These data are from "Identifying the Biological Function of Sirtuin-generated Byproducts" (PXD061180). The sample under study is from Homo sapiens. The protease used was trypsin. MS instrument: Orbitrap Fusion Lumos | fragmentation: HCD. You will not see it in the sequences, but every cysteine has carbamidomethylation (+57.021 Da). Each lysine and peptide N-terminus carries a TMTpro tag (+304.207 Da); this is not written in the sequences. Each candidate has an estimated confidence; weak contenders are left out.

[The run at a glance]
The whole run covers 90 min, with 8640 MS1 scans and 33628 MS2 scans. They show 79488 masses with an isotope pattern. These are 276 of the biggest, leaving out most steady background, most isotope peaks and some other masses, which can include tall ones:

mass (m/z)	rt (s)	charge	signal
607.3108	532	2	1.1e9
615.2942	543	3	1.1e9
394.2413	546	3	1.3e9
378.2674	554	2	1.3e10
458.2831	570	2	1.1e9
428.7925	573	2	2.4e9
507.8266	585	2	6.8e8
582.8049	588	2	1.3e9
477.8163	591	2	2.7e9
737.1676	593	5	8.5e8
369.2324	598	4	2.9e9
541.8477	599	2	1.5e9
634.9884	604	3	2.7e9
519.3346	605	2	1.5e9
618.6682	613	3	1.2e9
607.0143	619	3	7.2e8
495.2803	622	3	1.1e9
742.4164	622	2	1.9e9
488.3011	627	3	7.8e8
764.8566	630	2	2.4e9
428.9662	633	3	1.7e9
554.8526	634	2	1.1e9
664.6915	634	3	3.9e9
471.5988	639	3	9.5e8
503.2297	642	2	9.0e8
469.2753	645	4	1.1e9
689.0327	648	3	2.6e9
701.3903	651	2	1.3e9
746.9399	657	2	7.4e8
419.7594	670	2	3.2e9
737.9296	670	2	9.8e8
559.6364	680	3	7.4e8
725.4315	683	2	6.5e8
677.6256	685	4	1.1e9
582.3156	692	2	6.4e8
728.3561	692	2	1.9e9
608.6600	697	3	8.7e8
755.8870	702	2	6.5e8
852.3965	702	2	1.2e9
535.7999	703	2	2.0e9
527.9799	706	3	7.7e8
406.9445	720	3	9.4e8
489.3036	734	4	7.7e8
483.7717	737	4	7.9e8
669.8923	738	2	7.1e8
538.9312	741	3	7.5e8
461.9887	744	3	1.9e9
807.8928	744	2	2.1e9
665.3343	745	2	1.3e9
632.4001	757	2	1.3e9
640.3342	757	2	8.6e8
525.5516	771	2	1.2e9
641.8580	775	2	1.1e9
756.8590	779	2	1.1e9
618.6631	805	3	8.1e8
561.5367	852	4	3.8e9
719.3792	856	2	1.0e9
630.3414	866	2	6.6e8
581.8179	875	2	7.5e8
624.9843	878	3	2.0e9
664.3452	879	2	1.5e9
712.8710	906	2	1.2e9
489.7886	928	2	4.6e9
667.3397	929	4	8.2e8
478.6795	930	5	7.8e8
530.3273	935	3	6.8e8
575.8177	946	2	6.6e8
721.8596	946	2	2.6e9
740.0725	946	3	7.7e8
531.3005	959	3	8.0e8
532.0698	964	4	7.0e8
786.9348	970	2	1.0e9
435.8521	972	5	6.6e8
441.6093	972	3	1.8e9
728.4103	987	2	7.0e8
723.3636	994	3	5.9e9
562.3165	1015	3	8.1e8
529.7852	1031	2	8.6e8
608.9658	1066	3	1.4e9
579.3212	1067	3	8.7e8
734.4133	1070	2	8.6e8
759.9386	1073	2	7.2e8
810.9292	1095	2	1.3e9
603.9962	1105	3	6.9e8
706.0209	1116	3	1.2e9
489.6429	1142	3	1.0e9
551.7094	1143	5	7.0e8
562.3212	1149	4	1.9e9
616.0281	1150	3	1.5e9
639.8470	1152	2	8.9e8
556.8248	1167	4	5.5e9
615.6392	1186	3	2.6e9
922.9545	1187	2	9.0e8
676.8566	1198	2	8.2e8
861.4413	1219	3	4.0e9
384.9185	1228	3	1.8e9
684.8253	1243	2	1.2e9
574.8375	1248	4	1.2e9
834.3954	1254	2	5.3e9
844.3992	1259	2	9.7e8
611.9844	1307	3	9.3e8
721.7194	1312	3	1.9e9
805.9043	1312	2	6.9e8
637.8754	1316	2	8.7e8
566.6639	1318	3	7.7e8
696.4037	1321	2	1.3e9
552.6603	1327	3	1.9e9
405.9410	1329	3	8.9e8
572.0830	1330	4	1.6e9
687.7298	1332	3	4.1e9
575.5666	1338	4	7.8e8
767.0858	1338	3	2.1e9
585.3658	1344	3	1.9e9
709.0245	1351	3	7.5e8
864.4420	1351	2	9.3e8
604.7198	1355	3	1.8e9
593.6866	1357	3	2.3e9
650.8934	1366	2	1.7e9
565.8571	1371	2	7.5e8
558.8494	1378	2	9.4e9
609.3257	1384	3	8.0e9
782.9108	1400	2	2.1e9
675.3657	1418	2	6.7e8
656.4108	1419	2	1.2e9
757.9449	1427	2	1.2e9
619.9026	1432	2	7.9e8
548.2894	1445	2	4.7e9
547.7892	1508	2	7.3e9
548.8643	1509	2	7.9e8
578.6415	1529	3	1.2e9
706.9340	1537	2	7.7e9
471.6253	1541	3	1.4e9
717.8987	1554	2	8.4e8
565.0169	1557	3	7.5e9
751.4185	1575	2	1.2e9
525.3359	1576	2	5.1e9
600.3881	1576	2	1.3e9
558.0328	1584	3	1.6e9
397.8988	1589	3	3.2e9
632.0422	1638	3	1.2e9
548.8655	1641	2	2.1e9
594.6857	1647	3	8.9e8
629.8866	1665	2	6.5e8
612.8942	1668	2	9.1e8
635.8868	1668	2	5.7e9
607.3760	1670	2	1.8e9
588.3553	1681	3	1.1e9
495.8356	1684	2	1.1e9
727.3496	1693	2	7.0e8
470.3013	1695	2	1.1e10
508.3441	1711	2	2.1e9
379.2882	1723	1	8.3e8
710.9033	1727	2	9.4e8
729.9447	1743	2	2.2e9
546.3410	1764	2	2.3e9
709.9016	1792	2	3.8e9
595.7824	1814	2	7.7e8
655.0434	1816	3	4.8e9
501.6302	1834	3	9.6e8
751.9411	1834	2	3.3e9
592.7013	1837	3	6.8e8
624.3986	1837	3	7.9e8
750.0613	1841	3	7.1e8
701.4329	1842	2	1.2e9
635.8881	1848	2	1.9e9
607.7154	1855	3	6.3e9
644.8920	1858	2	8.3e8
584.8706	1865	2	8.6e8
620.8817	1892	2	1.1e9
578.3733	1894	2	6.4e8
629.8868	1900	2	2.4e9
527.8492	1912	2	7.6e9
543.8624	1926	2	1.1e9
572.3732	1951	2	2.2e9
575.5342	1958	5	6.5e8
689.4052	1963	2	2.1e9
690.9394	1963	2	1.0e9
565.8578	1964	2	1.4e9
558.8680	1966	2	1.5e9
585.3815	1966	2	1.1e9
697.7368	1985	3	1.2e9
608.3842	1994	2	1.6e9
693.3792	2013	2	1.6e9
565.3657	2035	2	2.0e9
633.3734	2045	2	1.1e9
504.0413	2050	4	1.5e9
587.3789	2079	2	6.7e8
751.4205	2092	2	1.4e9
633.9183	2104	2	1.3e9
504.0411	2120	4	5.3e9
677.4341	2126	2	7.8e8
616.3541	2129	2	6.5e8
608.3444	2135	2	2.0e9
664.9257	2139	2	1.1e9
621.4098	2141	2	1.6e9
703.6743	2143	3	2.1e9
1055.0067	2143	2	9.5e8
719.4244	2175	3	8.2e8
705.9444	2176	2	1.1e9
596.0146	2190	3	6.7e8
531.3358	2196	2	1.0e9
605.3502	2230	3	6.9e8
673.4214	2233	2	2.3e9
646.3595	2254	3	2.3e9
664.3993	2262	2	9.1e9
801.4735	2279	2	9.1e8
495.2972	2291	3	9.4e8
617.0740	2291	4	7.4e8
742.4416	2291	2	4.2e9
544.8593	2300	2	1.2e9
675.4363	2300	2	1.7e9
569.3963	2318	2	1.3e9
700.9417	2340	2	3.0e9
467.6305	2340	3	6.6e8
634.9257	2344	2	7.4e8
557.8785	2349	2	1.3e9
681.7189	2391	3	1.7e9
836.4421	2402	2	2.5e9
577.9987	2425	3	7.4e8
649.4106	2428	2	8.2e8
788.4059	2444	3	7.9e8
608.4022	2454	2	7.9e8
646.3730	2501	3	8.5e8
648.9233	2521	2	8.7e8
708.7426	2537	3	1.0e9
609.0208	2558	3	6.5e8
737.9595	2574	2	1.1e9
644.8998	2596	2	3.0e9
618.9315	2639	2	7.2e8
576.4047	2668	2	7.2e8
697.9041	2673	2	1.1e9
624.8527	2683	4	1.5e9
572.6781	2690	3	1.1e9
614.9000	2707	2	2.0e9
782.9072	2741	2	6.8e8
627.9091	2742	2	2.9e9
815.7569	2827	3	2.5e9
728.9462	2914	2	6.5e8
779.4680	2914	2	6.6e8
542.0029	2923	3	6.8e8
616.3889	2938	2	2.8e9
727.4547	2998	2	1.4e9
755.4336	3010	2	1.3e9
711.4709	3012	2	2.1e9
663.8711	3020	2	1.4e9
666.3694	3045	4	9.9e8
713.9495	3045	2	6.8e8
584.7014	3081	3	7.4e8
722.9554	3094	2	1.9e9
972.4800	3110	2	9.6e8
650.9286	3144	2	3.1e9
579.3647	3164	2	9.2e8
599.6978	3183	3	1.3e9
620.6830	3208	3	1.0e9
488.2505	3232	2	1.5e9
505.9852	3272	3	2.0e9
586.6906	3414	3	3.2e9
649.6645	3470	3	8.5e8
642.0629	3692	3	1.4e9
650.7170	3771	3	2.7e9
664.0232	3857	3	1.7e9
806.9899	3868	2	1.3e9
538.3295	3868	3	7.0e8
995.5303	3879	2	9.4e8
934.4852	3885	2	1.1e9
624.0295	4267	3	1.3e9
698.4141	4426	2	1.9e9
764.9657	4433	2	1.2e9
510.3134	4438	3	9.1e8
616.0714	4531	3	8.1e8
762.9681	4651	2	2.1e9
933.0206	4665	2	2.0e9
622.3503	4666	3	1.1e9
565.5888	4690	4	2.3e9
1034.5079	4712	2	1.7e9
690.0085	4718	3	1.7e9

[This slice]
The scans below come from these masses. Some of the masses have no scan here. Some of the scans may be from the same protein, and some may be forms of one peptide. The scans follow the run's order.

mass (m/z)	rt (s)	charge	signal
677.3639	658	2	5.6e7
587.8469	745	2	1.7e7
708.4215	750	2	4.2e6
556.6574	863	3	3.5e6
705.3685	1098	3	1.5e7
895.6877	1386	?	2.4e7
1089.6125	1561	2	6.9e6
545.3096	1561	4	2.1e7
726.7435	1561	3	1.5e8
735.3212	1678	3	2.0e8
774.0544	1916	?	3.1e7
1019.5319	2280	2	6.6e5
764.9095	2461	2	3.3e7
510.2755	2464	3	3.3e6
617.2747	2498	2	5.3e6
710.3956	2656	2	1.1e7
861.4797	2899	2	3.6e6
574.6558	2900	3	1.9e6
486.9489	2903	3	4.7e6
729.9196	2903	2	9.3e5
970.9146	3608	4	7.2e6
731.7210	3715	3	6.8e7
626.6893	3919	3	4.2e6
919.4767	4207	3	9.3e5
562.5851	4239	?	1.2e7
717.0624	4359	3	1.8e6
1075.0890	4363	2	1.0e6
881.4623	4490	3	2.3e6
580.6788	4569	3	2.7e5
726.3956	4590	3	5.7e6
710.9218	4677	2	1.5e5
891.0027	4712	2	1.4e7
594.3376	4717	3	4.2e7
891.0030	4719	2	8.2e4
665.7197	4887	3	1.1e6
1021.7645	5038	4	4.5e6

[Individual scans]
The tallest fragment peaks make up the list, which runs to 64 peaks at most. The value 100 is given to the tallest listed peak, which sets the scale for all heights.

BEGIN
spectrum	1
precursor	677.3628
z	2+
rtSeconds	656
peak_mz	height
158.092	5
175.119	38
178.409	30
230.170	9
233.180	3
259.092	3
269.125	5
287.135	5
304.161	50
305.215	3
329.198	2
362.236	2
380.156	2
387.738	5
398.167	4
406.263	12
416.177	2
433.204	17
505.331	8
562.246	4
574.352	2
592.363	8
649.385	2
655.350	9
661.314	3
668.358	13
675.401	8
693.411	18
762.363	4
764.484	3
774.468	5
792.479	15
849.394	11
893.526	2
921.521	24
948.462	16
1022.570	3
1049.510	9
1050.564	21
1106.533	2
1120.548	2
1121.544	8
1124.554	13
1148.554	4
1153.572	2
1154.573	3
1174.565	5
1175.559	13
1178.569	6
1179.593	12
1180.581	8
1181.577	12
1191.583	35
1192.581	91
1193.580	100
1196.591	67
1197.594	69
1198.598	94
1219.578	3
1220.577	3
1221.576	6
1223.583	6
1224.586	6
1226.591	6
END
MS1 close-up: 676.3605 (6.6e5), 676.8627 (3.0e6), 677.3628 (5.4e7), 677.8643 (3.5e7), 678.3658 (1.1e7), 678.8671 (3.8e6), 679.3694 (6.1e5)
Proposed peptide: TVSTVEEER (99%)
Fragment annotation:
mz,ion
175.119,y1 +R
304.161,y2 +E
433.204,y3 +E
562.246,y4 +E
661.314,y5 +V
762.363,y6 +T
849.394,y7 +S
948.462,y8 +V
406.263,b1 +T
505.331,b2 +V
592.363,b3 +S
693.411,b4 +T
792.479,b5 +V
921.521,b6 +E
1050.564,b7 +E
158.092,y1-17
287.135,y2-17
416.177,y3-17
574.352,b3-18
675.401,b4-18
774.468,b5-18
764.484,a5
893.526,a6
1022.570,a7
668.358,p-18(2+)
305.215,tag ion

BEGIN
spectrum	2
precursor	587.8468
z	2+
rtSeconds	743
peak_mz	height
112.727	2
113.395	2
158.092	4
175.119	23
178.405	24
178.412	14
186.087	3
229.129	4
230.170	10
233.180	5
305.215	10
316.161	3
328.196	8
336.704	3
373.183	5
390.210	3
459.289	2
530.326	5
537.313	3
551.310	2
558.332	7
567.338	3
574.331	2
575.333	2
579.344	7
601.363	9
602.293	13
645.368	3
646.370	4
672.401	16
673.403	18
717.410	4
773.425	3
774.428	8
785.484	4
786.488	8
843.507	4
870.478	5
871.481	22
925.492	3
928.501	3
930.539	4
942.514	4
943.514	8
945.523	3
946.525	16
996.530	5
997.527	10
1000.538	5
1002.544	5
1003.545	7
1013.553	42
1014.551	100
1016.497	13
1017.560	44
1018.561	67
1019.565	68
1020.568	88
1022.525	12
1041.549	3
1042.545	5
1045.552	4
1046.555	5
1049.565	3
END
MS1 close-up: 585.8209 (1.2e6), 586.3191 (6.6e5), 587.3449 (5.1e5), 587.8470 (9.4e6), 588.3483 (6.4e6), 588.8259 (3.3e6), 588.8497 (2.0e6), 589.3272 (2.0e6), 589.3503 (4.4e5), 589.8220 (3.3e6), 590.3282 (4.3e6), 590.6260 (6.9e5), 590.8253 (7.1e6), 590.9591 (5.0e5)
Proposed peptide: PGAAAIGSAR (90%)
Fragment annotation:
mz,ion
175.119,y1 +R
390.210,y4 +GSA
574.331,y6 +AI
645.368,y7 +A
773.425,y9 +GA
459.289,b2 +PG
530.326,b3 +A
601.363,b4 +A
672.401,b5 +A
785.484,b6 +I
158.092,y1-17
229.129,y2-17
316.161,y3-17
373.183,y4-17
305.215,tag ion

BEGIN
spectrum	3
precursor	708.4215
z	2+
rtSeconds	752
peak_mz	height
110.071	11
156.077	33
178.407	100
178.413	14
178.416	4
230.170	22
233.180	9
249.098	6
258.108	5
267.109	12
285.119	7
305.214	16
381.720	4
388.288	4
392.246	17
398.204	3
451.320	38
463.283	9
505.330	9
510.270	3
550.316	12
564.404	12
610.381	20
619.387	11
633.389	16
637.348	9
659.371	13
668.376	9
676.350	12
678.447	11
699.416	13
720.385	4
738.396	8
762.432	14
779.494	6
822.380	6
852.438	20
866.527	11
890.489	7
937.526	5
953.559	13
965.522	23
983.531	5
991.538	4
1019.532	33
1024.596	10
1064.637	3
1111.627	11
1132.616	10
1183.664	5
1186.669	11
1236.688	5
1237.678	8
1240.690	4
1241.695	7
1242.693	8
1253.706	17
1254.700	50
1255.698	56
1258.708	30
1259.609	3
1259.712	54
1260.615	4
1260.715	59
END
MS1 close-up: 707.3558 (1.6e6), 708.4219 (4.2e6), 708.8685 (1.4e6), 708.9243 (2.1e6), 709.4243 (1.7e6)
Proposed peptide: SASSTNLK (99%)
Fragment annotation:
mz,ion
451.320,y1 +K
564.404,y2 +L
678.447,y3 +N
779.494,y4 +T
866.527,y5 +S
953.559,y6 +S
1024.596,y7 +A
392.246,b1 +S
463.283,b2 +A
550.316,b3 +S
637.348,b4 +S
738.396,b5 +T
852.438,b6 +N
965.522,b7 +L
720.385,b5-18
937.526,a7
699.416,p-18(2+)
305.214,tag ion

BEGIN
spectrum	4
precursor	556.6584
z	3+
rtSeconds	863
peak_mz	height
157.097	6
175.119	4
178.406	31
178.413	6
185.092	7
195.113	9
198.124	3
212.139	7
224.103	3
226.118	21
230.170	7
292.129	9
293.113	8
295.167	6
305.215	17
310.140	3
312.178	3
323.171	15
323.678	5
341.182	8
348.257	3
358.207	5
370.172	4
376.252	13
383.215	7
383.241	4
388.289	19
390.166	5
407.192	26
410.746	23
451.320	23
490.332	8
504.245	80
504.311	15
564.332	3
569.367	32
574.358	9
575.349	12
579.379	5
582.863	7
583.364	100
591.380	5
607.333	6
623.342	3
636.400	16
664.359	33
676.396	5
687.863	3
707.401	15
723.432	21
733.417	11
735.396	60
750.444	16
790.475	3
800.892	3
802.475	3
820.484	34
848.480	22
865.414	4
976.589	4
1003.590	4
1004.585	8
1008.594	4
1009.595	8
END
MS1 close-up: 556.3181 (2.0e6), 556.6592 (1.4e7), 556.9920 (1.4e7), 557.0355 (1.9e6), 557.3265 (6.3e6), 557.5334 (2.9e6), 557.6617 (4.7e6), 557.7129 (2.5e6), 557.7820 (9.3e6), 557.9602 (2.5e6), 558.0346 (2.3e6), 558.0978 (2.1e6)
Proposed peptide: GTGSGALPSGQK (99%)
Fragment annotation:
mz,ion
451.320,y1 +K
579.379,y2 +Q
636.400,y3 +G
723.432,y4 +S
820.484,y5 +P
410.746,y5(2+)
607.333,b4
664.359,b5 +G
735.396,b6 +A
848.480,b7 +L
802.475,y5-18
707.401,a6
370.172,internal PSGQ
305.215,tag ion

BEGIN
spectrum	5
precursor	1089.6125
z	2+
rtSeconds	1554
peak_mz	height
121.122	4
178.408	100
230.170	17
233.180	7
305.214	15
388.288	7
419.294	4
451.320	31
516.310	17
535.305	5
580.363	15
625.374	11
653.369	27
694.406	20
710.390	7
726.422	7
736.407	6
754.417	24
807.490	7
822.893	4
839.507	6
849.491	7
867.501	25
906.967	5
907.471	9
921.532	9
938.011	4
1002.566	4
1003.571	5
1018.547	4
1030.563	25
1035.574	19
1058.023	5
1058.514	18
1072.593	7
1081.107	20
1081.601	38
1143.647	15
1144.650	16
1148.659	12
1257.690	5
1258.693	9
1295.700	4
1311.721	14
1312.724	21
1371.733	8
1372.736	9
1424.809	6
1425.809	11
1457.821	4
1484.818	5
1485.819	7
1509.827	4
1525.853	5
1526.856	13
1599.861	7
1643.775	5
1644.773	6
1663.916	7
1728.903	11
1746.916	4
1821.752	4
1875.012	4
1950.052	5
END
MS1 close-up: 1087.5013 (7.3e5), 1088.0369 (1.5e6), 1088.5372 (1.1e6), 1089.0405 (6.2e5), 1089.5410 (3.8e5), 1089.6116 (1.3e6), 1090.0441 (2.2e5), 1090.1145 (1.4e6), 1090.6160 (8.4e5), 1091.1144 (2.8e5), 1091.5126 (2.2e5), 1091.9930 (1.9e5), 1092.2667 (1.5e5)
Proposed peptide: PNHTIYINNLNEK (99%)
Fragment annotation:
mz,ion
451.320,y1 +K
580.363,y2 +E
694.406,y3 +N
807.490,y4 +L
921.532,y5 +N
1035.574,y6 +N
1148.659,y7 +I
1311.721,y8 +Y
1424.809,y9 +I
1525.853,y10 +T
516.310,b2 +PN
653.369,b3 +H
754.417,b4 +T
867.501,b5 +I
1030.563,b6 +Y
1143.647,b7 +I
1257.690,b8 +N
1371.733,b9 +N
1484.818,b10 +L
1018.547,y6-17
736.407,b4-18
849.491,b5-18
625.374,a3
726.422,a4
839.507,a5
1002.566,a6
1081.107,p-17(2+)
305.214,tag ion
1081.601,p-17(2+) M+1
1144.650,b7 M+1
1312.724,y8 M+1
1372.736,b9 M+1
1485.819,b10 M+1

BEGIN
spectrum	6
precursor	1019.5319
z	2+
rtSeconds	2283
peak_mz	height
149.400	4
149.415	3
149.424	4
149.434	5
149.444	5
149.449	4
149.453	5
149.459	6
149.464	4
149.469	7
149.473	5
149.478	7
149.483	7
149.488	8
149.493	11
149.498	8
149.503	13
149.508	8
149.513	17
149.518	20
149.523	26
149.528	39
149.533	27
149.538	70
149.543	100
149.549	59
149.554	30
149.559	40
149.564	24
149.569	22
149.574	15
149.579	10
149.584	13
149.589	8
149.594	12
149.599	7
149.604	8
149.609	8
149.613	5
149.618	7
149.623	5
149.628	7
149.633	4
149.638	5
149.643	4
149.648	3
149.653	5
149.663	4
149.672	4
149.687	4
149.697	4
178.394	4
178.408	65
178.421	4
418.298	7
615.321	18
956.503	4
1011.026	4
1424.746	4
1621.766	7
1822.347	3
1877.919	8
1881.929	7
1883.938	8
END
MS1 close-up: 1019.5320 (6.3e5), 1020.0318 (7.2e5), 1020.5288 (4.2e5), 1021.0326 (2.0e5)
Proposed peptide: LTTLCNTSLDNPTQR (50%)
Fragment annotation:
mz,ion
615.321,y5
418.298,b1 +L
1011.026,p-17(2+)

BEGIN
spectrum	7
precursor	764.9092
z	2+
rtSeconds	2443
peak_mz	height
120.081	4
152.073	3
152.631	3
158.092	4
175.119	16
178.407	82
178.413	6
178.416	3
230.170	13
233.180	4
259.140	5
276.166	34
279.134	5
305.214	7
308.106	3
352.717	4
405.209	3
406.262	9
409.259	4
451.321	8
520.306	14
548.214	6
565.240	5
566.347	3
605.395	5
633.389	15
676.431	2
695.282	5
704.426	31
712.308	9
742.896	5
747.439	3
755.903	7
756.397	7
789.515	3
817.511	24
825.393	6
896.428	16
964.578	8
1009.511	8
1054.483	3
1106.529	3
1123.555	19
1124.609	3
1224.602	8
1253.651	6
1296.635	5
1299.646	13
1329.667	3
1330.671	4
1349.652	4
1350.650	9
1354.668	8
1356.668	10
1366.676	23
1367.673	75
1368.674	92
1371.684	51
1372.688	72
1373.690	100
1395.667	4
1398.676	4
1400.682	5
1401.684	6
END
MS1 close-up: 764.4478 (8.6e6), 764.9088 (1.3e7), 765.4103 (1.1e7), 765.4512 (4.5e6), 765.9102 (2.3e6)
Proposed peptide: TNIAIFCETR (99%)
Fragment annotation:
mz,ion
175.119,y1 +R
276.166,y2 +T
405.209,y3 +E
565.240,y4 +C
712.308,y5 +F
825.393,y6 +I
896.428,y7 +A
1009.511,y8 +I
1123.555,y9 +N
406.262,b1 +T
520.306,b2 +N
633.389,b3 +I
704.426,b4 +A
817.511,b5 +I
964.578,b6 +F
1124.609,b7 +C
1253.651,b8 +E
158.092,y1-17
259.140,y2-17
548.214,y4-17
695.282,y5-17
1106.529,y9-17
605.395,a3
676.431,a4
789.515,a5
755.903,p-18(2+)
756.397,p-17(2+)
120.081,imm. F
305.214,tag ion

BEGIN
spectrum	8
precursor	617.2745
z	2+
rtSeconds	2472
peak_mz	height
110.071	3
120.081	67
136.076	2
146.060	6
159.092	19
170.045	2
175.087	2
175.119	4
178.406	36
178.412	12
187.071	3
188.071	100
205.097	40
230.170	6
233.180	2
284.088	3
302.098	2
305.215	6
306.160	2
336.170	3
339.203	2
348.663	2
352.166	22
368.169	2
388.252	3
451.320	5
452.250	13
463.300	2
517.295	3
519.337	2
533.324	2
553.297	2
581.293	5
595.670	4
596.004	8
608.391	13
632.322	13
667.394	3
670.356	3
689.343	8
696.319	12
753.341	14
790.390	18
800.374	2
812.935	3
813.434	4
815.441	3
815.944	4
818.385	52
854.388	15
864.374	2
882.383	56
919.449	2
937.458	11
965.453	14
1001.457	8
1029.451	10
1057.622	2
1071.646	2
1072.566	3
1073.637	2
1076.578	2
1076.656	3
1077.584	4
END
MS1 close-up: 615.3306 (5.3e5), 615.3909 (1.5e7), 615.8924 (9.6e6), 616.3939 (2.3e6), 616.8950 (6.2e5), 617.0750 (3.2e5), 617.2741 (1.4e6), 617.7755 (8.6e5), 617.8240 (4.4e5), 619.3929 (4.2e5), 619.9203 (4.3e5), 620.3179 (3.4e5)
Proposed peptide: M(ox)EDGEFW (99%)
Fragment annotation:
mz,ion
205.097,y1 +W
352.166,y2 +F
452.250,b1 +M(ox)
581.293,b2 +E
696.319,b3 +D
753.341,b4 +G
882.383,b5 +E
1029.451,b6 +F
517.295,b2-64
632.322,b3-64
689.343,b4-64
818.385,b5-64
864.374,b5-18
965.453,b6-64
553.297,a2
854.388,a5
1001.457,a6
284.088,internal EDG-18
302.098,internal EDG
120.081,imm. F
159.092,imm. W
305.215,tag ion

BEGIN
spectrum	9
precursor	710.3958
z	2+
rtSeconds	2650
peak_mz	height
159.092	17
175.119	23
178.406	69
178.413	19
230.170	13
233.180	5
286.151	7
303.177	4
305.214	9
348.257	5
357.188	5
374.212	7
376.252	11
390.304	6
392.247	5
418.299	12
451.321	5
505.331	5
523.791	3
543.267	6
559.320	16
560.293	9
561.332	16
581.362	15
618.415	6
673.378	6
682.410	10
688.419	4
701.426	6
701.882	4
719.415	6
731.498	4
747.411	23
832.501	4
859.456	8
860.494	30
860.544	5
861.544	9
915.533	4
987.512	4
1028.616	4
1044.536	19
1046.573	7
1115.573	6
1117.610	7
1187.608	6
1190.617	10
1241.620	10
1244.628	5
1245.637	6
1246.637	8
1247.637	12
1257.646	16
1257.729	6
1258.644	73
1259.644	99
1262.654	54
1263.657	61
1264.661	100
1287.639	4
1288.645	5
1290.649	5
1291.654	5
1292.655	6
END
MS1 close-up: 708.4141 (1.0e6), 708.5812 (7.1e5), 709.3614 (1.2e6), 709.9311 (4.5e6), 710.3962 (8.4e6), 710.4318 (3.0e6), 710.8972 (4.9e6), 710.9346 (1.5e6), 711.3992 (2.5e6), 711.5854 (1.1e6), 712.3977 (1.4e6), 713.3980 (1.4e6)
Proposed peptide: AGQWLWAQR (99%)
Fragment annotation:
mz,ion
175.119,y1 +R
303.177,y2 +Q
374.212,y3 +A
560.293,y4 +W
673.378,y5 +L
859.456,y6 +W
987.512,y7 +Q
1044.536,y8 +G
376.252,b1 +A
561.332,b3 +GQ
747.411,b4 +W
860.494,b5 +L
1046.573,b6 +W
1117.610,b7 +A
286.151,y2-17
357.188,y3-17
543.267,y4-17
348.257,a1
719.415,a4
832.501,a5
701.882,p-17(2+)
159.092,imm. W
305.214,tag ion

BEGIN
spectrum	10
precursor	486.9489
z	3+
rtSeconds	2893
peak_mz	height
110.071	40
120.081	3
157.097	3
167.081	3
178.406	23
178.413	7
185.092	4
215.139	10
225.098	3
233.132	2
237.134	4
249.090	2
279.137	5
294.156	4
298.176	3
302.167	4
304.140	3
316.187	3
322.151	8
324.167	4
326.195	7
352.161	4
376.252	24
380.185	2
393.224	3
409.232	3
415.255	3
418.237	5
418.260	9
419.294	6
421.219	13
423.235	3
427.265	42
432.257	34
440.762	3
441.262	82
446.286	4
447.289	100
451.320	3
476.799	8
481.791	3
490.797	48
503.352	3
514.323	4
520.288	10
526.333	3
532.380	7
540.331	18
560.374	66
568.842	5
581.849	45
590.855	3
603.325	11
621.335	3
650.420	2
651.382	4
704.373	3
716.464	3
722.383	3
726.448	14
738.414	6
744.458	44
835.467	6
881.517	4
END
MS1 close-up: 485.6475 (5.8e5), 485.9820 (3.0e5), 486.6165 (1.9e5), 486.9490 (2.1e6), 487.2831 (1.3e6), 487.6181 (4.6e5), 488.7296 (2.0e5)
Proposed peptide: AALPSHVVTM(ox)L (99%)
Fragment annotation:
mz,ion
279.137,y2 +M(ox)L
380.185,y3 +T
376.252,b1 +A
447.289,b2 +A
560.374,b3 +L
744.458,b5 +PS
881.517,b6 +H
441.262,b6(2+)
490.797,b7(2+) +V
540.331,b8(2+) +V
590.855,b9(2+) +T
215.139,y2-64
316.187,y3-64
415.255,y4-64
514.323,y5-64
651.382,y6-64
738.414,y7-64
835.467,y8-64
726.448,b5-18
432.257,b6-18(2+)
481.791,b7-18(2+)
581.849,b9-18(2+)
419.294,a2
532.380,a3
716.464,a5
157.097,internal PS-28
167.081,internal PS-18
185.092,internal PS
225.098,internal SH
237.134,internal HV
249.090,internal TM(ox)
298.176,internal LPS
304.140,internal PSH-18
322.151,internal PSH
324.167,internal SHV
421.219,internal PSHV
423.235,internal SHVV
520.288,internal PSHVV
621.335,internal PSHVVT
110.071,imm. H

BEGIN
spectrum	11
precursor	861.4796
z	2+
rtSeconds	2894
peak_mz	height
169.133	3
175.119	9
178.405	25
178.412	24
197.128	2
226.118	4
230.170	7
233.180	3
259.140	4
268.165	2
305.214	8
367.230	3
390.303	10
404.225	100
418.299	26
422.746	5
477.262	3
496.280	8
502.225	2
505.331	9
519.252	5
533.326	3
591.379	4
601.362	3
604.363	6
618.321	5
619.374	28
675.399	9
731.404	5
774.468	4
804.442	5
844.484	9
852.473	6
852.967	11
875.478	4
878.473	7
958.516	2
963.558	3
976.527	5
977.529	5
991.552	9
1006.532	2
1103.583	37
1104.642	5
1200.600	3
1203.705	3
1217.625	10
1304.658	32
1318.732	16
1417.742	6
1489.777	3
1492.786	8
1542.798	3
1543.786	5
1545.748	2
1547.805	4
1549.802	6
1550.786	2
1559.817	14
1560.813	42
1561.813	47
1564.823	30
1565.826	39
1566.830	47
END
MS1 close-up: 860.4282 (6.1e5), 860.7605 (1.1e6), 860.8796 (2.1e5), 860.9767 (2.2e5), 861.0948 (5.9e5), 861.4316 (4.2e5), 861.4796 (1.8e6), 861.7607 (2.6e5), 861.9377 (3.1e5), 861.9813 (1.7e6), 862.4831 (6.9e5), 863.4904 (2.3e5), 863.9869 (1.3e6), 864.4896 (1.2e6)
Proposed peptide: LSNPQFIVDGATR (99%)
Fragment annotation:
mz,ion
175.119,y1 +R
404.225,y4 +GAT
519.252,y5 +D
618.321,y6 +V
731.404,y7 +I
878.473,y8 +F
1006.532,y9 +Q
1103.583,y10 +P
1217.625,y11 +N
1304.658,y12 +S
418.299,b1 +L
505.331,b2 +S
619.374,b3 +N
844.484,b5 +PQ
991.552,b6 +F
1104.642,b7 +I
1203.705,b8 +V
1318.732,b9 +D
259.140,y2-17
502.225,y5-17
1200.600,y11-17
601.362,b3-18
390.303,a1
591.379,a3
963.558,a6
852.473,p-18(2+)
852.967,p-17(2+)
226.118,internal PQ
305.214,tag ion

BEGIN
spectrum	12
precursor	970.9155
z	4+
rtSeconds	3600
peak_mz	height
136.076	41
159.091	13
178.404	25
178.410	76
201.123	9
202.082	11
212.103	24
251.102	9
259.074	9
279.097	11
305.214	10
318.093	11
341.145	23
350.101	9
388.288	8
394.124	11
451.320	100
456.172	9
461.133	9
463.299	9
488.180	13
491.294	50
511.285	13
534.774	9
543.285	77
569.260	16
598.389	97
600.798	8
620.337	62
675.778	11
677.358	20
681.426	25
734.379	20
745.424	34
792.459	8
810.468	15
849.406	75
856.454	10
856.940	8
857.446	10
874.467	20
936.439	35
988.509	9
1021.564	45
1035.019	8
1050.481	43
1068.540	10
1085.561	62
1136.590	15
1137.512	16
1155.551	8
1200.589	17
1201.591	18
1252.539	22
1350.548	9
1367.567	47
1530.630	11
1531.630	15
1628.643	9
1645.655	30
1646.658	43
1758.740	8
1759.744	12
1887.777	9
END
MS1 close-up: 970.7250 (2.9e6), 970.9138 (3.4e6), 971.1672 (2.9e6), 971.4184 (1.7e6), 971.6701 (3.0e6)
Proposed peptide: WEGGDSNSDDYDLESDM(ox)SNGWDPNEM(ox)FK (99%)
Fragment annotation:
mz,ion
451.320,y1 +K
598.389,y2 +F
745.424,y3 +M(ox)
874.467,y4 +E
988.509,y5 +N
1085.561,y6 +P
543.285,y6(2+)
1200.589,y7 +D
600.798,y7(2+)
491.294,b1 +W
620.337,b2 +E
677.358,b3 +G
734.379,b4 +G
849.406,b5 +D
936.439,b6 +S
1050.481,b7 +N
1137.512,b8 +S
1252.539,b9 +D
1367.567,b10 +D
1530.630,b11 +Y
1645.655,b12 +D
1758.740,b13 +L
1887.777,b14 +E
681.426,y3-64
810.468,y4-64
856.454,y4-18
857.446,y4-17
1021.564,y6-64
1068.540,y6-17
511.285,y6-64(2+)
534.774,y6-17(2+)
1136.590,y7-64
1350.548,b10-17
1628.643,b12-17
463.299,a1
202.082,internal SN
212.103,internal PN
251.102,internal DY-28
279.097,internal DY
318.093,internal SDD
341.145,internal PNE
350.101,internal SDM(ox)
394.124,internal DDY
456.172,internal DPNE
488.180,internal PNEM(ox)
136.076,imm. Y
159.091,imm. W
305.214,tag ion
1201.591,y7 M+1
1531.630,b11 M+1
1646.658,b12 M+1
1759.744,b13 M+1

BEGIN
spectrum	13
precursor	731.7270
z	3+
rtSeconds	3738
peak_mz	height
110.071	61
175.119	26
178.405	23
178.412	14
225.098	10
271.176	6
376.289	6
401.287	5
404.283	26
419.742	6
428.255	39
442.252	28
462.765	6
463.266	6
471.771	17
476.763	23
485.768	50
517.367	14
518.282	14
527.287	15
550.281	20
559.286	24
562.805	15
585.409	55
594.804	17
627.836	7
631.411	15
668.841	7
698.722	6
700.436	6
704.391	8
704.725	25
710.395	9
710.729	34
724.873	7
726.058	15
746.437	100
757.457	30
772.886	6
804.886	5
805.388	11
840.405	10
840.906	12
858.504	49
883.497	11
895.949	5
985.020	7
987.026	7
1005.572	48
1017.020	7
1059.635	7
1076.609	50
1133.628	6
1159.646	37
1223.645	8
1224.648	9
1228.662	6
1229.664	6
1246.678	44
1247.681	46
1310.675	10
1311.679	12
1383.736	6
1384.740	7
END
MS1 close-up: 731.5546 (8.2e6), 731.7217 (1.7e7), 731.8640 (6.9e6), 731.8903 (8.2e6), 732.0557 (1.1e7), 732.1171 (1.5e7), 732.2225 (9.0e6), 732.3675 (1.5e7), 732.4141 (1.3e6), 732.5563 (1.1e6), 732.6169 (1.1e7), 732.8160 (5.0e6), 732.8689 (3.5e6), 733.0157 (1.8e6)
Proposed peptide: VLNDHSM(ox)AFTGDALLIR (99%)
Fragment annotation:
mz,ion
175.119,y1 +R
401.287,y3 +LI
585.409,y5 +AL
700.436,y6 +D
757.457,y7 +G
858.504,y8 +T
1005.572,y9 +F
1076.609,y10 +A
1223.645,y11 +M(ox)
1310.675,y12 +S
404.283,b1 +V
517.367,b2 +L
631.411,b3 +N
746.437,b4 +D
883.497,b5 +H
442.252,b5(2+)
485.768,b6(2+) +S
559.286,b7(2+) +M(ox)
594.804,b8(2+) +A
804.886,b12(2+)
840.405,b13(2+) +A
271.176,y2-17
1159.646,y11-64
1246.678,y12-64
1383.736,y13-64
772.886,y14-18(2+)
476.763,b6-18(2+)
550.281,b7-18(2+)
376.289,a1
710.395,p-64(3+)
726.058,p-17(3+)
225.098,internal HS
110.071,imm. H
840.906,b13(2+) M+1
1224.648,y11 M+1
1247.681,y12-64 M+1
1311.679,y12 M+1
1384.740,y13-64 M+1

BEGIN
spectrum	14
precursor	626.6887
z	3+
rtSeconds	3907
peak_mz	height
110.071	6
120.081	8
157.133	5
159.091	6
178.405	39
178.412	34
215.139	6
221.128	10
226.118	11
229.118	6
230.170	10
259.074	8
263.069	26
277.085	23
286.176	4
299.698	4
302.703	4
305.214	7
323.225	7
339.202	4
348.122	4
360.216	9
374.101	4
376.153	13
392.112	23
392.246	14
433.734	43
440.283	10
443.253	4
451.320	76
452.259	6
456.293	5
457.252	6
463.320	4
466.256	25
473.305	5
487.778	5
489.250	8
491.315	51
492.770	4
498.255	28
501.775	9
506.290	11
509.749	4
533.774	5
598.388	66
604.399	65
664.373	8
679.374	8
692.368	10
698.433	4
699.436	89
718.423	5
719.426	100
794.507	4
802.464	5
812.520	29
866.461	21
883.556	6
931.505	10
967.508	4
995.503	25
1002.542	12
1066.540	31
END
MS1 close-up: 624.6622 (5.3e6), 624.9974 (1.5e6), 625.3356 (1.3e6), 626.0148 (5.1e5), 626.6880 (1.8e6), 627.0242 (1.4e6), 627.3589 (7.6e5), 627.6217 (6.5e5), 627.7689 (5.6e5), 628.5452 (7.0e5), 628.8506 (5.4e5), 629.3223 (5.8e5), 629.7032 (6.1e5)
Proposed peptide: SVLDM(ox)EAITFK (99%)
Fragment annotation:
mz,ion
451.320,y1 +K
598.388,y2 +F
299.698,y2(2+)
699.436,y3 +T
812.520,y4 +I
883.556,y5 +A
392.246,b1 +S
491.315,b2 +V
604.399,b3 +L
719.426,b4 +D
866.461,b5 +M(ox)
995.503,b6 +E
1066.540,b7 +A
794.507,y4-18
473.305,b2-18
802.464,b5-64
931.505,b6-64
1002.542,b7-64
463.320,a2
967.508,a6
215.139,internal IT
229.118,internal LD
259.074,internal M(ox)E-18
263.069,internal DM(ox)
277.085,internal M(ox)E
286.176,internal AIT
348.122,internal M(ox)EA
374.101,internal DM(ox)E-18
376.153,internal LDM(ox)
392.112,internal DM(ox)E
120.081,imm. F
305.214,tag ion

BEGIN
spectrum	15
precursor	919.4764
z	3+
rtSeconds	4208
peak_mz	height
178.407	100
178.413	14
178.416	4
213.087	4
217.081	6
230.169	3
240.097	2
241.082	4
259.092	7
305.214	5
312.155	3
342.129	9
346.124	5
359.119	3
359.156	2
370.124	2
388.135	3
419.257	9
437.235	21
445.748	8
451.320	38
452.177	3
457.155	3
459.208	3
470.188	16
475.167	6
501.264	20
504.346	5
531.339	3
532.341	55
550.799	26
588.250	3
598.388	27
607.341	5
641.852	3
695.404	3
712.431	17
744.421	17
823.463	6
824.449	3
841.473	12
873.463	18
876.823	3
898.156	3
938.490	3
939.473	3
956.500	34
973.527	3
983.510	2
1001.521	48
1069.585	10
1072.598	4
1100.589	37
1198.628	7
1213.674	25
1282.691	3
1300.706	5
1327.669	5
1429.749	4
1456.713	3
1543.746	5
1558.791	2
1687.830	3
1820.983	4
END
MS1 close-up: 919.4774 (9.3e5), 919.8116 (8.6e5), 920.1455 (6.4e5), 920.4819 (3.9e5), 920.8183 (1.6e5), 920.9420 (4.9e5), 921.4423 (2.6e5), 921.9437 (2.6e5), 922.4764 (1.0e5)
Proposed peptide: NLPDEQVLSEEEIDENFK (99%)
Fragment annotation:
mz,ion
451.320,y1 +K
598.388,y2 +F
712.431,y3 +N
841.473,y4 +E
956.500,y5 +D
1069.585,y6 +I
1198.628,y7 +E
1327.669,y8 +E
1456.713,y9 +E
1543.746,y10 +S
419.257,b1 +N
532.341,b2 +L
744.421,b4 +PD
873.463,b5 +E
1001.521,b6 +Q
1100.589,b7 +V
1213.674,b8 +L
1300.706,b9 +S
1429.749,b10 +E
1558.791,b11 +E
1687.830,b12 +E
695.404,y3-17
823.463,y4-18
824.449,y4-17
938.490,y5-18
939.473,y5-17
983.510,b6-18
1282.691,b9-18
504.346,a2
973.527,a6
1072.598,a7
213.087,internal PD
217.081,internal SE
241.082,internal EE-18
259.092,internal EE
342.129,internal PDE
346.124,internal SEE
359.119,internal DEN
370.124,internal EEE-18
388.135,internal EEE
459.208,internal LSEE
470.188,internal PDEQ
475.167,internal SEEE
305.214,tag ion

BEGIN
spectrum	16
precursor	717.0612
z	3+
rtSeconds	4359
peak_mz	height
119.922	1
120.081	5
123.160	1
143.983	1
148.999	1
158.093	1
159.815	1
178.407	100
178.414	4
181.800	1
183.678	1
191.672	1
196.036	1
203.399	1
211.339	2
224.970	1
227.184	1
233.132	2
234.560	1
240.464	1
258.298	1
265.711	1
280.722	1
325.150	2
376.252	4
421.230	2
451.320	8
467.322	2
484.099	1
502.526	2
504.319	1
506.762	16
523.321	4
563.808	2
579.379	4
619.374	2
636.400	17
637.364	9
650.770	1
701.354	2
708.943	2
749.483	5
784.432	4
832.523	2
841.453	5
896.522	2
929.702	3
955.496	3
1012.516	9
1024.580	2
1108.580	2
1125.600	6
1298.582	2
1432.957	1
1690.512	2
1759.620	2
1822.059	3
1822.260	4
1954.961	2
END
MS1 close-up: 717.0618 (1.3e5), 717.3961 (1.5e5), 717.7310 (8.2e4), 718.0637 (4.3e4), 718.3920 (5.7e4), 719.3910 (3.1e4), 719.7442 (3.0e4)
Proposed peptide: AFNFGNGLQM(ox)LGQK (99%)
Fragment annotation:
mz,ion
451.320,y1 +K
579.379,y2 +Q
636.400,y3 +G
749.483,y4 +L
896.522,y5 +M(ox)
1024.580,y6 +Q
376.252,b1 +A
523.321,b2 +F
637.364,b3 +N
784.432,b4 +F
841.453,b5 +G
955.496,b6 +N
1012.516,b7 +G
1125.600,b8 +L
619.374,y3-17
832.523,y5-64
1108.580,b8-17
120.081,imm. F

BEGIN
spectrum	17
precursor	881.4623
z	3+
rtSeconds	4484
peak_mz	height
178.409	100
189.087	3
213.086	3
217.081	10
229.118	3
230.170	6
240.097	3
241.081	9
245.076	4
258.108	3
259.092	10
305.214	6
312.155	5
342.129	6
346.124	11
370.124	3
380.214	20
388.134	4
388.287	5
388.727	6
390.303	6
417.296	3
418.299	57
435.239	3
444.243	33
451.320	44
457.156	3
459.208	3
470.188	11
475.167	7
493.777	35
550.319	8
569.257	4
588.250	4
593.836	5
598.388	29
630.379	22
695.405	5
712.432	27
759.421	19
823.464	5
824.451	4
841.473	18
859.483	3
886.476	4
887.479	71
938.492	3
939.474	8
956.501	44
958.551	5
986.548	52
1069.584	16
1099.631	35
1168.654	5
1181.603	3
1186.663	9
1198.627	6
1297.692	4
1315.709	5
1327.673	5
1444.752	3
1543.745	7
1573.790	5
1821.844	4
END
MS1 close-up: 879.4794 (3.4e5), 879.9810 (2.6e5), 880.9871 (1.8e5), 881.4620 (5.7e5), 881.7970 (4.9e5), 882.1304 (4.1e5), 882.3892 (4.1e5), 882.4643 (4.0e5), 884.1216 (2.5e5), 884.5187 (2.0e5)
Relative to scan 15, the neutral mass is about 114.04 Da lighter. Recurring here: scan 15's y2, y3, y4, y5, y6, y7, y8 and y10. Moved by the same mass: that scan's b2 to 418.299 (b1 here), b4 to 630.379 (b3 here), b5 to 759.421 (b4 here), b6 to 887.479 (b5 here), b7 to 986.548 (b6 here).
Proposed peptide: LPDEQVLSEEEIDENFK (99%)
Fragment annotation:
mz,ion
451.320,y1 +K
598.388,y2 +F
712.432,y3 +N
841.473,y4 +E
956.501,y5 +D
1069.584,y6 +I
1198.627,y7 +E
1327.673,y8 +E
1543.745,y10 +SE
418.299,b1 +L
630.379,b3 +PD
759.421,b4 +E
887.479,b5 +Q
986.548,b6 +V
1099.631,b7 +L
1186.663,b8 +S
1315.709,b9 +E
1444.752,b10 +E
1573.790,b11 +E
695.405,y3-17
823.464,y4-18
824.451,y4-17
938.492,y5-18
939.474,y5-17
1181.603,y7-17
1168.654,b8-18
1297.692,b9-18
390.303,a1
859.483,a5
958.551,a6
189.087,internal SE-28
213.086,internal PD
217.081,internal SE
229.118,internal ID
240.097,internal EQ-18
241.081,internal EE-18
245.076,internal DE
258.108,internal EQ
259.092,internal EE
342.129,internal PDE
346.124,internal SEE
370.124,internal EEE-18
388.134,internal EEE
459.208,internal LSEE
470.188,internal PDEQ
475.167,internal SEEE
569.257,internal PDEQV
305.214,tag ion

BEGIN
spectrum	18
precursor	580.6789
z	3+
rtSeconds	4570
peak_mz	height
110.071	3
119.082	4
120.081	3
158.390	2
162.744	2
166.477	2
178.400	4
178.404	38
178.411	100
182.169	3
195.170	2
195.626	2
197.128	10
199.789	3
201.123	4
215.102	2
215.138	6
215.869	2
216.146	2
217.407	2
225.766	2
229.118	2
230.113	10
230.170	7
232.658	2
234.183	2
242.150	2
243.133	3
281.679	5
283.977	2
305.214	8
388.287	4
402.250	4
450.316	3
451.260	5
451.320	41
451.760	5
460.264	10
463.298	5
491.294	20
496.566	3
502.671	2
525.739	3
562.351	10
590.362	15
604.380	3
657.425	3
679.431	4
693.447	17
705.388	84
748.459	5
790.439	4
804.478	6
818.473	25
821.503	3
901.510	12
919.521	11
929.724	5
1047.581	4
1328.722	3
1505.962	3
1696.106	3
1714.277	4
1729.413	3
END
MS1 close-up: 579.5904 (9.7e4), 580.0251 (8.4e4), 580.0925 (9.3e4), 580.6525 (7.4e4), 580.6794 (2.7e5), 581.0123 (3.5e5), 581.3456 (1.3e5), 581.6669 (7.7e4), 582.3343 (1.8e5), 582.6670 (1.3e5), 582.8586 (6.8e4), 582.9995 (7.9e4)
Proposed peptide: WVDITQLEK (99%)
Fragment annotation:
mz,ion
451.320,y1 +K
693.447,y3 +LE
821.503,y4 +Q
491.294,b1 +W
590.362,b2 +V
705.388,b3 +D
818.473,b4 +I
919.521,b5 +T
1047.581,b6 +Q
562.351,y2-18
281.679,y2-18(2+)
804.478,y4-17
402.250,y4-18(2+)
901.510,b5-18
463.298,a1
197.128,internal IT-18
201.123,internal DI-28
215.102,internal VD
215.138,internal IT
229.118,internal DI
230.113,internal TQ
242.150,internal QL
243.133,internal LE
305.214,tag ion

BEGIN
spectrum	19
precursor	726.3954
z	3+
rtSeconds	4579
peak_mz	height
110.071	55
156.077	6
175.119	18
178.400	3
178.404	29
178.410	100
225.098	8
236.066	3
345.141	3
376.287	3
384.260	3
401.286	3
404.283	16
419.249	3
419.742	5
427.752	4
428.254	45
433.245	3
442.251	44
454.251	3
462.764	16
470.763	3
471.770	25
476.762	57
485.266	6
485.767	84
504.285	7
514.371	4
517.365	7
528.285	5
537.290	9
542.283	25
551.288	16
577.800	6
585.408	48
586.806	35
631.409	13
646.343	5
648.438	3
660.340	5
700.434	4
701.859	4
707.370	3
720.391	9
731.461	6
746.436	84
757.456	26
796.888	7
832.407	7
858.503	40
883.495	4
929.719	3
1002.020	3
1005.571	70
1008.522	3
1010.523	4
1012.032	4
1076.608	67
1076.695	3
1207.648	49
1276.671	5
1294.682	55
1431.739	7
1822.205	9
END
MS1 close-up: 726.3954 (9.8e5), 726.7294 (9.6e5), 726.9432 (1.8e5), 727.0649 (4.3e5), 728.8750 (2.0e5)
Compared with scan 13, this peptide measures about 15.99 Da lighter. The peaks in common include scan 13's y1, y3, y5, y6, y7, y8, y9 and y10. Shifted by that mass, divided by the ion's charge: that scan's b7(2+) to 551.288, b8(2+) to 586.806, b12(2+) to 796.888, b13(2+) to 832.407, y11 to 1207.648.
Proposed peptide: VLNDHSMAFTGDALLIR (99%)
Fragment annotation:
mz,ion
175.119,y1 +R
401.286,y3 +LI
514.371,y4 +L
585.408,y5 +A
700.434,y6 +D
757.456,y7 +G
858.503,y8 +T
1005.571,y9 +F
1076.608,y10 +A
1207.648,y11 +M
1294.682,y12 +S
1431.739,y13 +H
404.283,b1 +V
517.365,b2 +L
631.409,b3 +N
746.436,b4 +D
883.495,b5 +H
442.251,b5(2+)
485.767,b6(2+) +S
551.288,b7(2+) +M
586.806,b8(2+) +A
660.340,b9(2+) +F
796.888,b12(2+) +TGD
832.407,b13(2+) +A
384.260,y3-17
1276.671,y12-18
707.370,y13-18(2+)
433.245,b5-18(2+)
476.762,b6-18(2+)
542.283,b7-18(2+)
577.800,b8-18(2+)
701.859,b10-18(2+)
376.287,a1
720.391,p-18(3+)
225.098,internal HS
345.141,internal TGDA
110.071,imm. H

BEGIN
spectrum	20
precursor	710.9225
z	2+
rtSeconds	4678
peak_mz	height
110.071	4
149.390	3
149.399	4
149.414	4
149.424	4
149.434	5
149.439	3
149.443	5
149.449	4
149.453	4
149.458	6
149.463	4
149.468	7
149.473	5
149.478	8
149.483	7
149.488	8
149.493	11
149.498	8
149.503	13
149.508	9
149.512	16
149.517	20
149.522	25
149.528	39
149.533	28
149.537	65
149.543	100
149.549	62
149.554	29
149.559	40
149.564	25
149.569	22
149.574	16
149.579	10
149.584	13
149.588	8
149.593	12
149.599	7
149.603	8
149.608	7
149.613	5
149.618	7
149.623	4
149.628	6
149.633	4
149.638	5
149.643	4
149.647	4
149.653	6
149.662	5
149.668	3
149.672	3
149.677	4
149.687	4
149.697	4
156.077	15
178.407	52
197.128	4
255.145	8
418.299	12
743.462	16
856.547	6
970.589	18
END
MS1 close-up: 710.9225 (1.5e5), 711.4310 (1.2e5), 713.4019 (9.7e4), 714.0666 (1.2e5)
Proposed peptide: LPLDINPVVH (55%)
Fragment annotation:
mz,ion
156.077,y1 +H
255.145,y2 +V
418.299,b1 +L
743.462,b4 +PLD
856.547,b5 +I
970.589,b6 +N
110.071,imm. H

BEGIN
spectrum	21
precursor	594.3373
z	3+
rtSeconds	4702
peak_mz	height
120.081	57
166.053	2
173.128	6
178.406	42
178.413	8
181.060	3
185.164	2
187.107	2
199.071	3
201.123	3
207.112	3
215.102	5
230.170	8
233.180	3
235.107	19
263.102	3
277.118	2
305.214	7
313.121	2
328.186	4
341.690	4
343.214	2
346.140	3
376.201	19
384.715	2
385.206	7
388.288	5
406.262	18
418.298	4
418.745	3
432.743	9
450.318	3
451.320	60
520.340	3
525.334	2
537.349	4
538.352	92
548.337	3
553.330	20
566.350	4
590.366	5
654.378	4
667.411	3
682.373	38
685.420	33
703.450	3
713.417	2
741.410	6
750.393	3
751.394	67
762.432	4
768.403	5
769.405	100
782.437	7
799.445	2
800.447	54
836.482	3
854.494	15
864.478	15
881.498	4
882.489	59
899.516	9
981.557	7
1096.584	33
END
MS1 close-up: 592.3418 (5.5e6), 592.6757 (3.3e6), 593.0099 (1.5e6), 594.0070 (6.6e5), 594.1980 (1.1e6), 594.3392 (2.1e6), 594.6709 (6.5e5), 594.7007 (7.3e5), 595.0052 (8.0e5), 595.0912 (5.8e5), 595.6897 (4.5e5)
Proposed peptide: TFESLVDFSK (99%)
Fragment annotation:
mz,ion
451.320,y1 +K
538.352,y2 +S
685.420,y3 +F
343.214,y3(2+)
800.447,y4 +D
899.516,y5 +V
406.262,b1 +T
553.330,b2 +F
682.373,b3 +E
769.405,b4 +S
882.489,b5 +L
981.557,b6 +V
1096.584,b7 +D
520.340,y2-18
667.411,y3-18
782.437,y4-18
881.498,y5-18
751.394,b4-18
864.478,b5-18
525.334,a2
654.378,a3
741.410,a4
854.494,a5
173.128,internal SL-28
187.107,internal VD-28
201.123,internal SL
207.112,internal FS-28
215.102,internal VD
235.107,internal FS
263.102,internal DF
277.118,internal FE
328.186,internal LVD
120.081,imm. F
305.214,tag ion

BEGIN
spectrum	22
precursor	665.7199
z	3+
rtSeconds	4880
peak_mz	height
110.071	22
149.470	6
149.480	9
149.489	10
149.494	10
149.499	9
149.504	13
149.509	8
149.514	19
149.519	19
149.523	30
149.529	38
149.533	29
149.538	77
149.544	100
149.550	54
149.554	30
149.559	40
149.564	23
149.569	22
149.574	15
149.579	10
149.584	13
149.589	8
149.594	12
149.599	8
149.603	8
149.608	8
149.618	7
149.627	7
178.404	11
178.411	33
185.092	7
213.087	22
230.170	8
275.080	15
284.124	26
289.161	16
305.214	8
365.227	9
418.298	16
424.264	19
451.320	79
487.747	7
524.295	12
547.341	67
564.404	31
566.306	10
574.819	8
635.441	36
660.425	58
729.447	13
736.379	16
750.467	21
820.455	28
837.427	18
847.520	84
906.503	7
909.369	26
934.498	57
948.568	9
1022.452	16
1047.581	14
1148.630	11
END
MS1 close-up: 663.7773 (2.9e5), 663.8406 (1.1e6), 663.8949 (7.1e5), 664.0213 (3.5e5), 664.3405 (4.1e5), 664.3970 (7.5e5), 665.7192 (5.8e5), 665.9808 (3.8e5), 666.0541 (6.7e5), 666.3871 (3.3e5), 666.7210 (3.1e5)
Proposed peptide: LEICNLTPDALK (99%)
Fragment annotation:
mz,ion
451.320,y1 +K
564.404,y2 +L
635.441,y3 +A
750.467,y4 +D
847.520,y5 +P
424.264,y5(2+)
948.568,y6 +T
418.298,b1 +L
547.341,b2 +E
660.425,b3 +I
820.455,b4 +C
934.498,b5 +N
1047.581,b6 +L
1148.630,b7 +T
906.503,a5
284.124,internal PDA
305.214,tag ion

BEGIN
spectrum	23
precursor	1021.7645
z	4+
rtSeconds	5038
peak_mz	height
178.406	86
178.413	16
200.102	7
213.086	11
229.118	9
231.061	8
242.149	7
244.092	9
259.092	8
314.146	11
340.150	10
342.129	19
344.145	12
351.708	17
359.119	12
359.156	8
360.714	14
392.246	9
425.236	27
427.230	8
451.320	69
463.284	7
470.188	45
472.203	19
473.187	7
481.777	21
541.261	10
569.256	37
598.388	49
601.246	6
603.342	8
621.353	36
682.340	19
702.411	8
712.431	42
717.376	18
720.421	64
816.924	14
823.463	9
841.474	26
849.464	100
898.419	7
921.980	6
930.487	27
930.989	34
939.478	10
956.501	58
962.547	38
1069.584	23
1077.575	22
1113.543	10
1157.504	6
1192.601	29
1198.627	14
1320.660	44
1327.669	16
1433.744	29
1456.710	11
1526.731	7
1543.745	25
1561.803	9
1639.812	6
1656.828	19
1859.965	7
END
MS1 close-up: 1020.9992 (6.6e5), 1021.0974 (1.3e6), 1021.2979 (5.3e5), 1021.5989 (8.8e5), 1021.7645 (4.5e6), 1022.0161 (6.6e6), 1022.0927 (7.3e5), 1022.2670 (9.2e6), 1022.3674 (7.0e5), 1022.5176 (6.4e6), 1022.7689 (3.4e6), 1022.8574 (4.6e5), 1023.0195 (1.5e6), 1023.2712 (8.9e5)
Against scan 15, this peptide measures about 1327.62 Da heavier. Shared peaks include that scan's y3, y4, y5, y6, y7, y8, y9 and y10. Moved by the same mass: scan 15's b2 to 1859.965 (b15 here).
Proposed peptide: SAGTVELDDQIQANLPDEQVLSEEEIDENFK (99%)
Fragment annotation:
mz,ion
451.320,y1 +K
598.388,y2 +F
712.431,y3 +N
841.474,y4 +E
956.501,y5 +D
1069.584,y6 +I
1198.627,y7 +E
1327.669,y8 +E
1456.710,y9 +E
1543.745,y10 +S
1656.828,y11 +L
392.246,b1 +S
463.284,b2 +A
621.353,b4 +GT
720.421,b5 +V
849.464,b6 +E
962.547,b7 +L
1077.575,b8 +D
1192.601,b9 +D
1320.660,b10 +Q
1433.744,b11 +I
1561.803,b12 +Q
1859.965,b15 +ANL
823.463,y4-18
939.478,y5-17
1526.731,y10-17
1639.812,y11-17
603.342,b4-18
702.411,b5-18
200.102,internal QA
213.086,internal PD
229.118,internal VE
231.061,internal DD
242.149,internal QI
244.092,internal DQ
259.092,internal EE
314.146,internal QAN
342.129,internal PDE
344.145,internal LDD
359.119,internal DDQ
427.230,internal IQAN
470.188,internal PDEQ
472.203,internal LDDQ
473.187,internal ELDD
569.256,internal PDEQV
682.340,internal PDEQVL

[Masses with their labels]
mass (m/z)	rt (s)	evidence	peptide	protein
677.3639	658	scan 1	TVSTVEEER	ETHE1
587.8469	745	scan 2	PGAAAIGSAR	ATXN2L
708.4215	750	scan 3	SASSTNLK	CS
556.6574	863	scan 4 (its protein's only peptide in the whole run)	GTGSGALPSGQK	NGRN (rests on one peptide)
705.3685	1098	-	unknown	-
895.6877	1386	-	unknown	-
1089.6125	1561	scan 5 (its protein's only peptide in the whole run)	PNHTIYINNLNEK	SNRPA (rests on one peptide)
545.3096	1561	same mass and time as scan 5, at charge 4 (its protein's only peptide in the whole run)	PNHTIYINNLNEK	SNRPA (rests on one peptide)
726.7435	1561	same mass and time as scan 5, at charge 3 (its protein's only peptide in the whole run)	PNHTIYINNLNEK	SNRPA (rests on one peptide)
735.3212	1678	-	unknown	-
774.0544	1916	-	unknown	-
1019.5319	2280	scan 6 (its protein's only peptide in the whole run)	LTTLCNTSLDNPTQR (only a guess)	ATPAF2, if the peptide is right (rests on one peptide)
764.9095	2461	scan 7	TNIAIFCETR	ACSL3
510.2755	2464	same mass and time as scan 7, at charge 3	TNIAIFCETR	ACSL3
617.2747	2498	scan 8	M(ox)EDGEFW	CAPN1
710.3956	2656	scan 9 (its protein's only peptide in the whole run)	AGQWLWAQR	IRF3 (rests on one peptide)
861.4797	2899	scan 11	LSNPQFIVDGATR	CAPN1
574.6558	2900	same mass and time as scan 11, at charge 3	LSNPQFIVDGATR	CAPN1
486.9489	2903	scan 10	AALPSHVVTM(ox)L	CS
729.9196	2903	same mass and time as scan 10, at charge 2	AALPSHVVTM(ox)L	CS
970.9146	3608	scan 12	WEGGDSNSDDYDLESDM(ox)SNGWDPNEM(ox)FK	ATXN2L
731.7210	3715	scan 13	VLNDHSM(ox)AFTGDALLIR	ETHE1
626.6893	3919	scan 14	SVLDM(ox)EAITFK	CAPN1
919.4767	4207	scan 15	NLPDEQVLSEEEIDENFK	CAPN1
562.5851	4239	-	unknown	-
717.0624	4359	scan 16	AFNFGNGLQM(ox)LGQK	ACSL3
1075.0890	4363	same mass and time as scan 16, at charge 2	AFNFGNGLQM(ox)LGQK	ACSL3
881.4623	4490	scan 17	LPDEQVLSEEEIDENFK	CAPN1
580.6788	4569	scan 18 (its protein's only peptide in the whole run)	WVDITQLEK	TBC1D9 (rests on one peptide)
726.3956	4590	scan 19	VLNDHSMAFTGDALLIR	ETHE1
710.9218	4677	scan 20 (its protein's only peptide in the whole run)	LPLDINPVVH (uncertain)	TTLL12, if the peptide is right (rests on one peptide)
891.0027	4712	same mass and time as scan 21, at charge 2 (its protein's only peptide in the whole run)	TFESLVDFSK	HADH (rests on one peptide)
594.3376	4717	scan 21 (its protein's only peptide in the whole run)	TFESLVDFSK	HADH (rests on one peptide)
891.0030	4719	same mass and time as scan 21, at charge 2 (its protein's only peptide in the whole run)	TFESLVDFSK	HADH (rests on one peptide)
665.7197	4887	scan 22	LEICNLTPDALK	CAPN1
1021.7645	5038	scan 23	SAGTVELDDQIQANLPDEQVLSEEEIDENFK	CAPN1

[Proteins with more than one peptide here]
- Scans 1, 13 and 19: 2 peptides of Persulfide dioxygenase ETHE1, mitochondrial (ETHE1, O95571). These scans cover residues 143-159 and 201-209 of its 254 residues.
- Scans 2 and 12: 2 peptides of Ataxin-2-like protein (ATXN2L, Q8WWM7). These scans cover residues 91-100 and 231-258 of its 1075 residues.
- Scans 3 and 10: 2 peptides of Citrate synthase, mitochondrial (CS, O75390). These scans cover residues 27-34 and 145-155 of its 466 residues.
- Scans 7 and 16: 2 peptides of Fatty acid CoA ligase Acsl3 (ACSL3, O95573). These scans cover residues 144-157 and 160-169 of its 720 residues.
- Scans 8, 11, 14, 15, 17, 22 and 23: 7 peptides of Calpain-1 catalytic subunit (CAPN1, P07384). These scans cover residues 92-104, 256-266, 329-335, 348-359 and 518-548 of its 714 residues.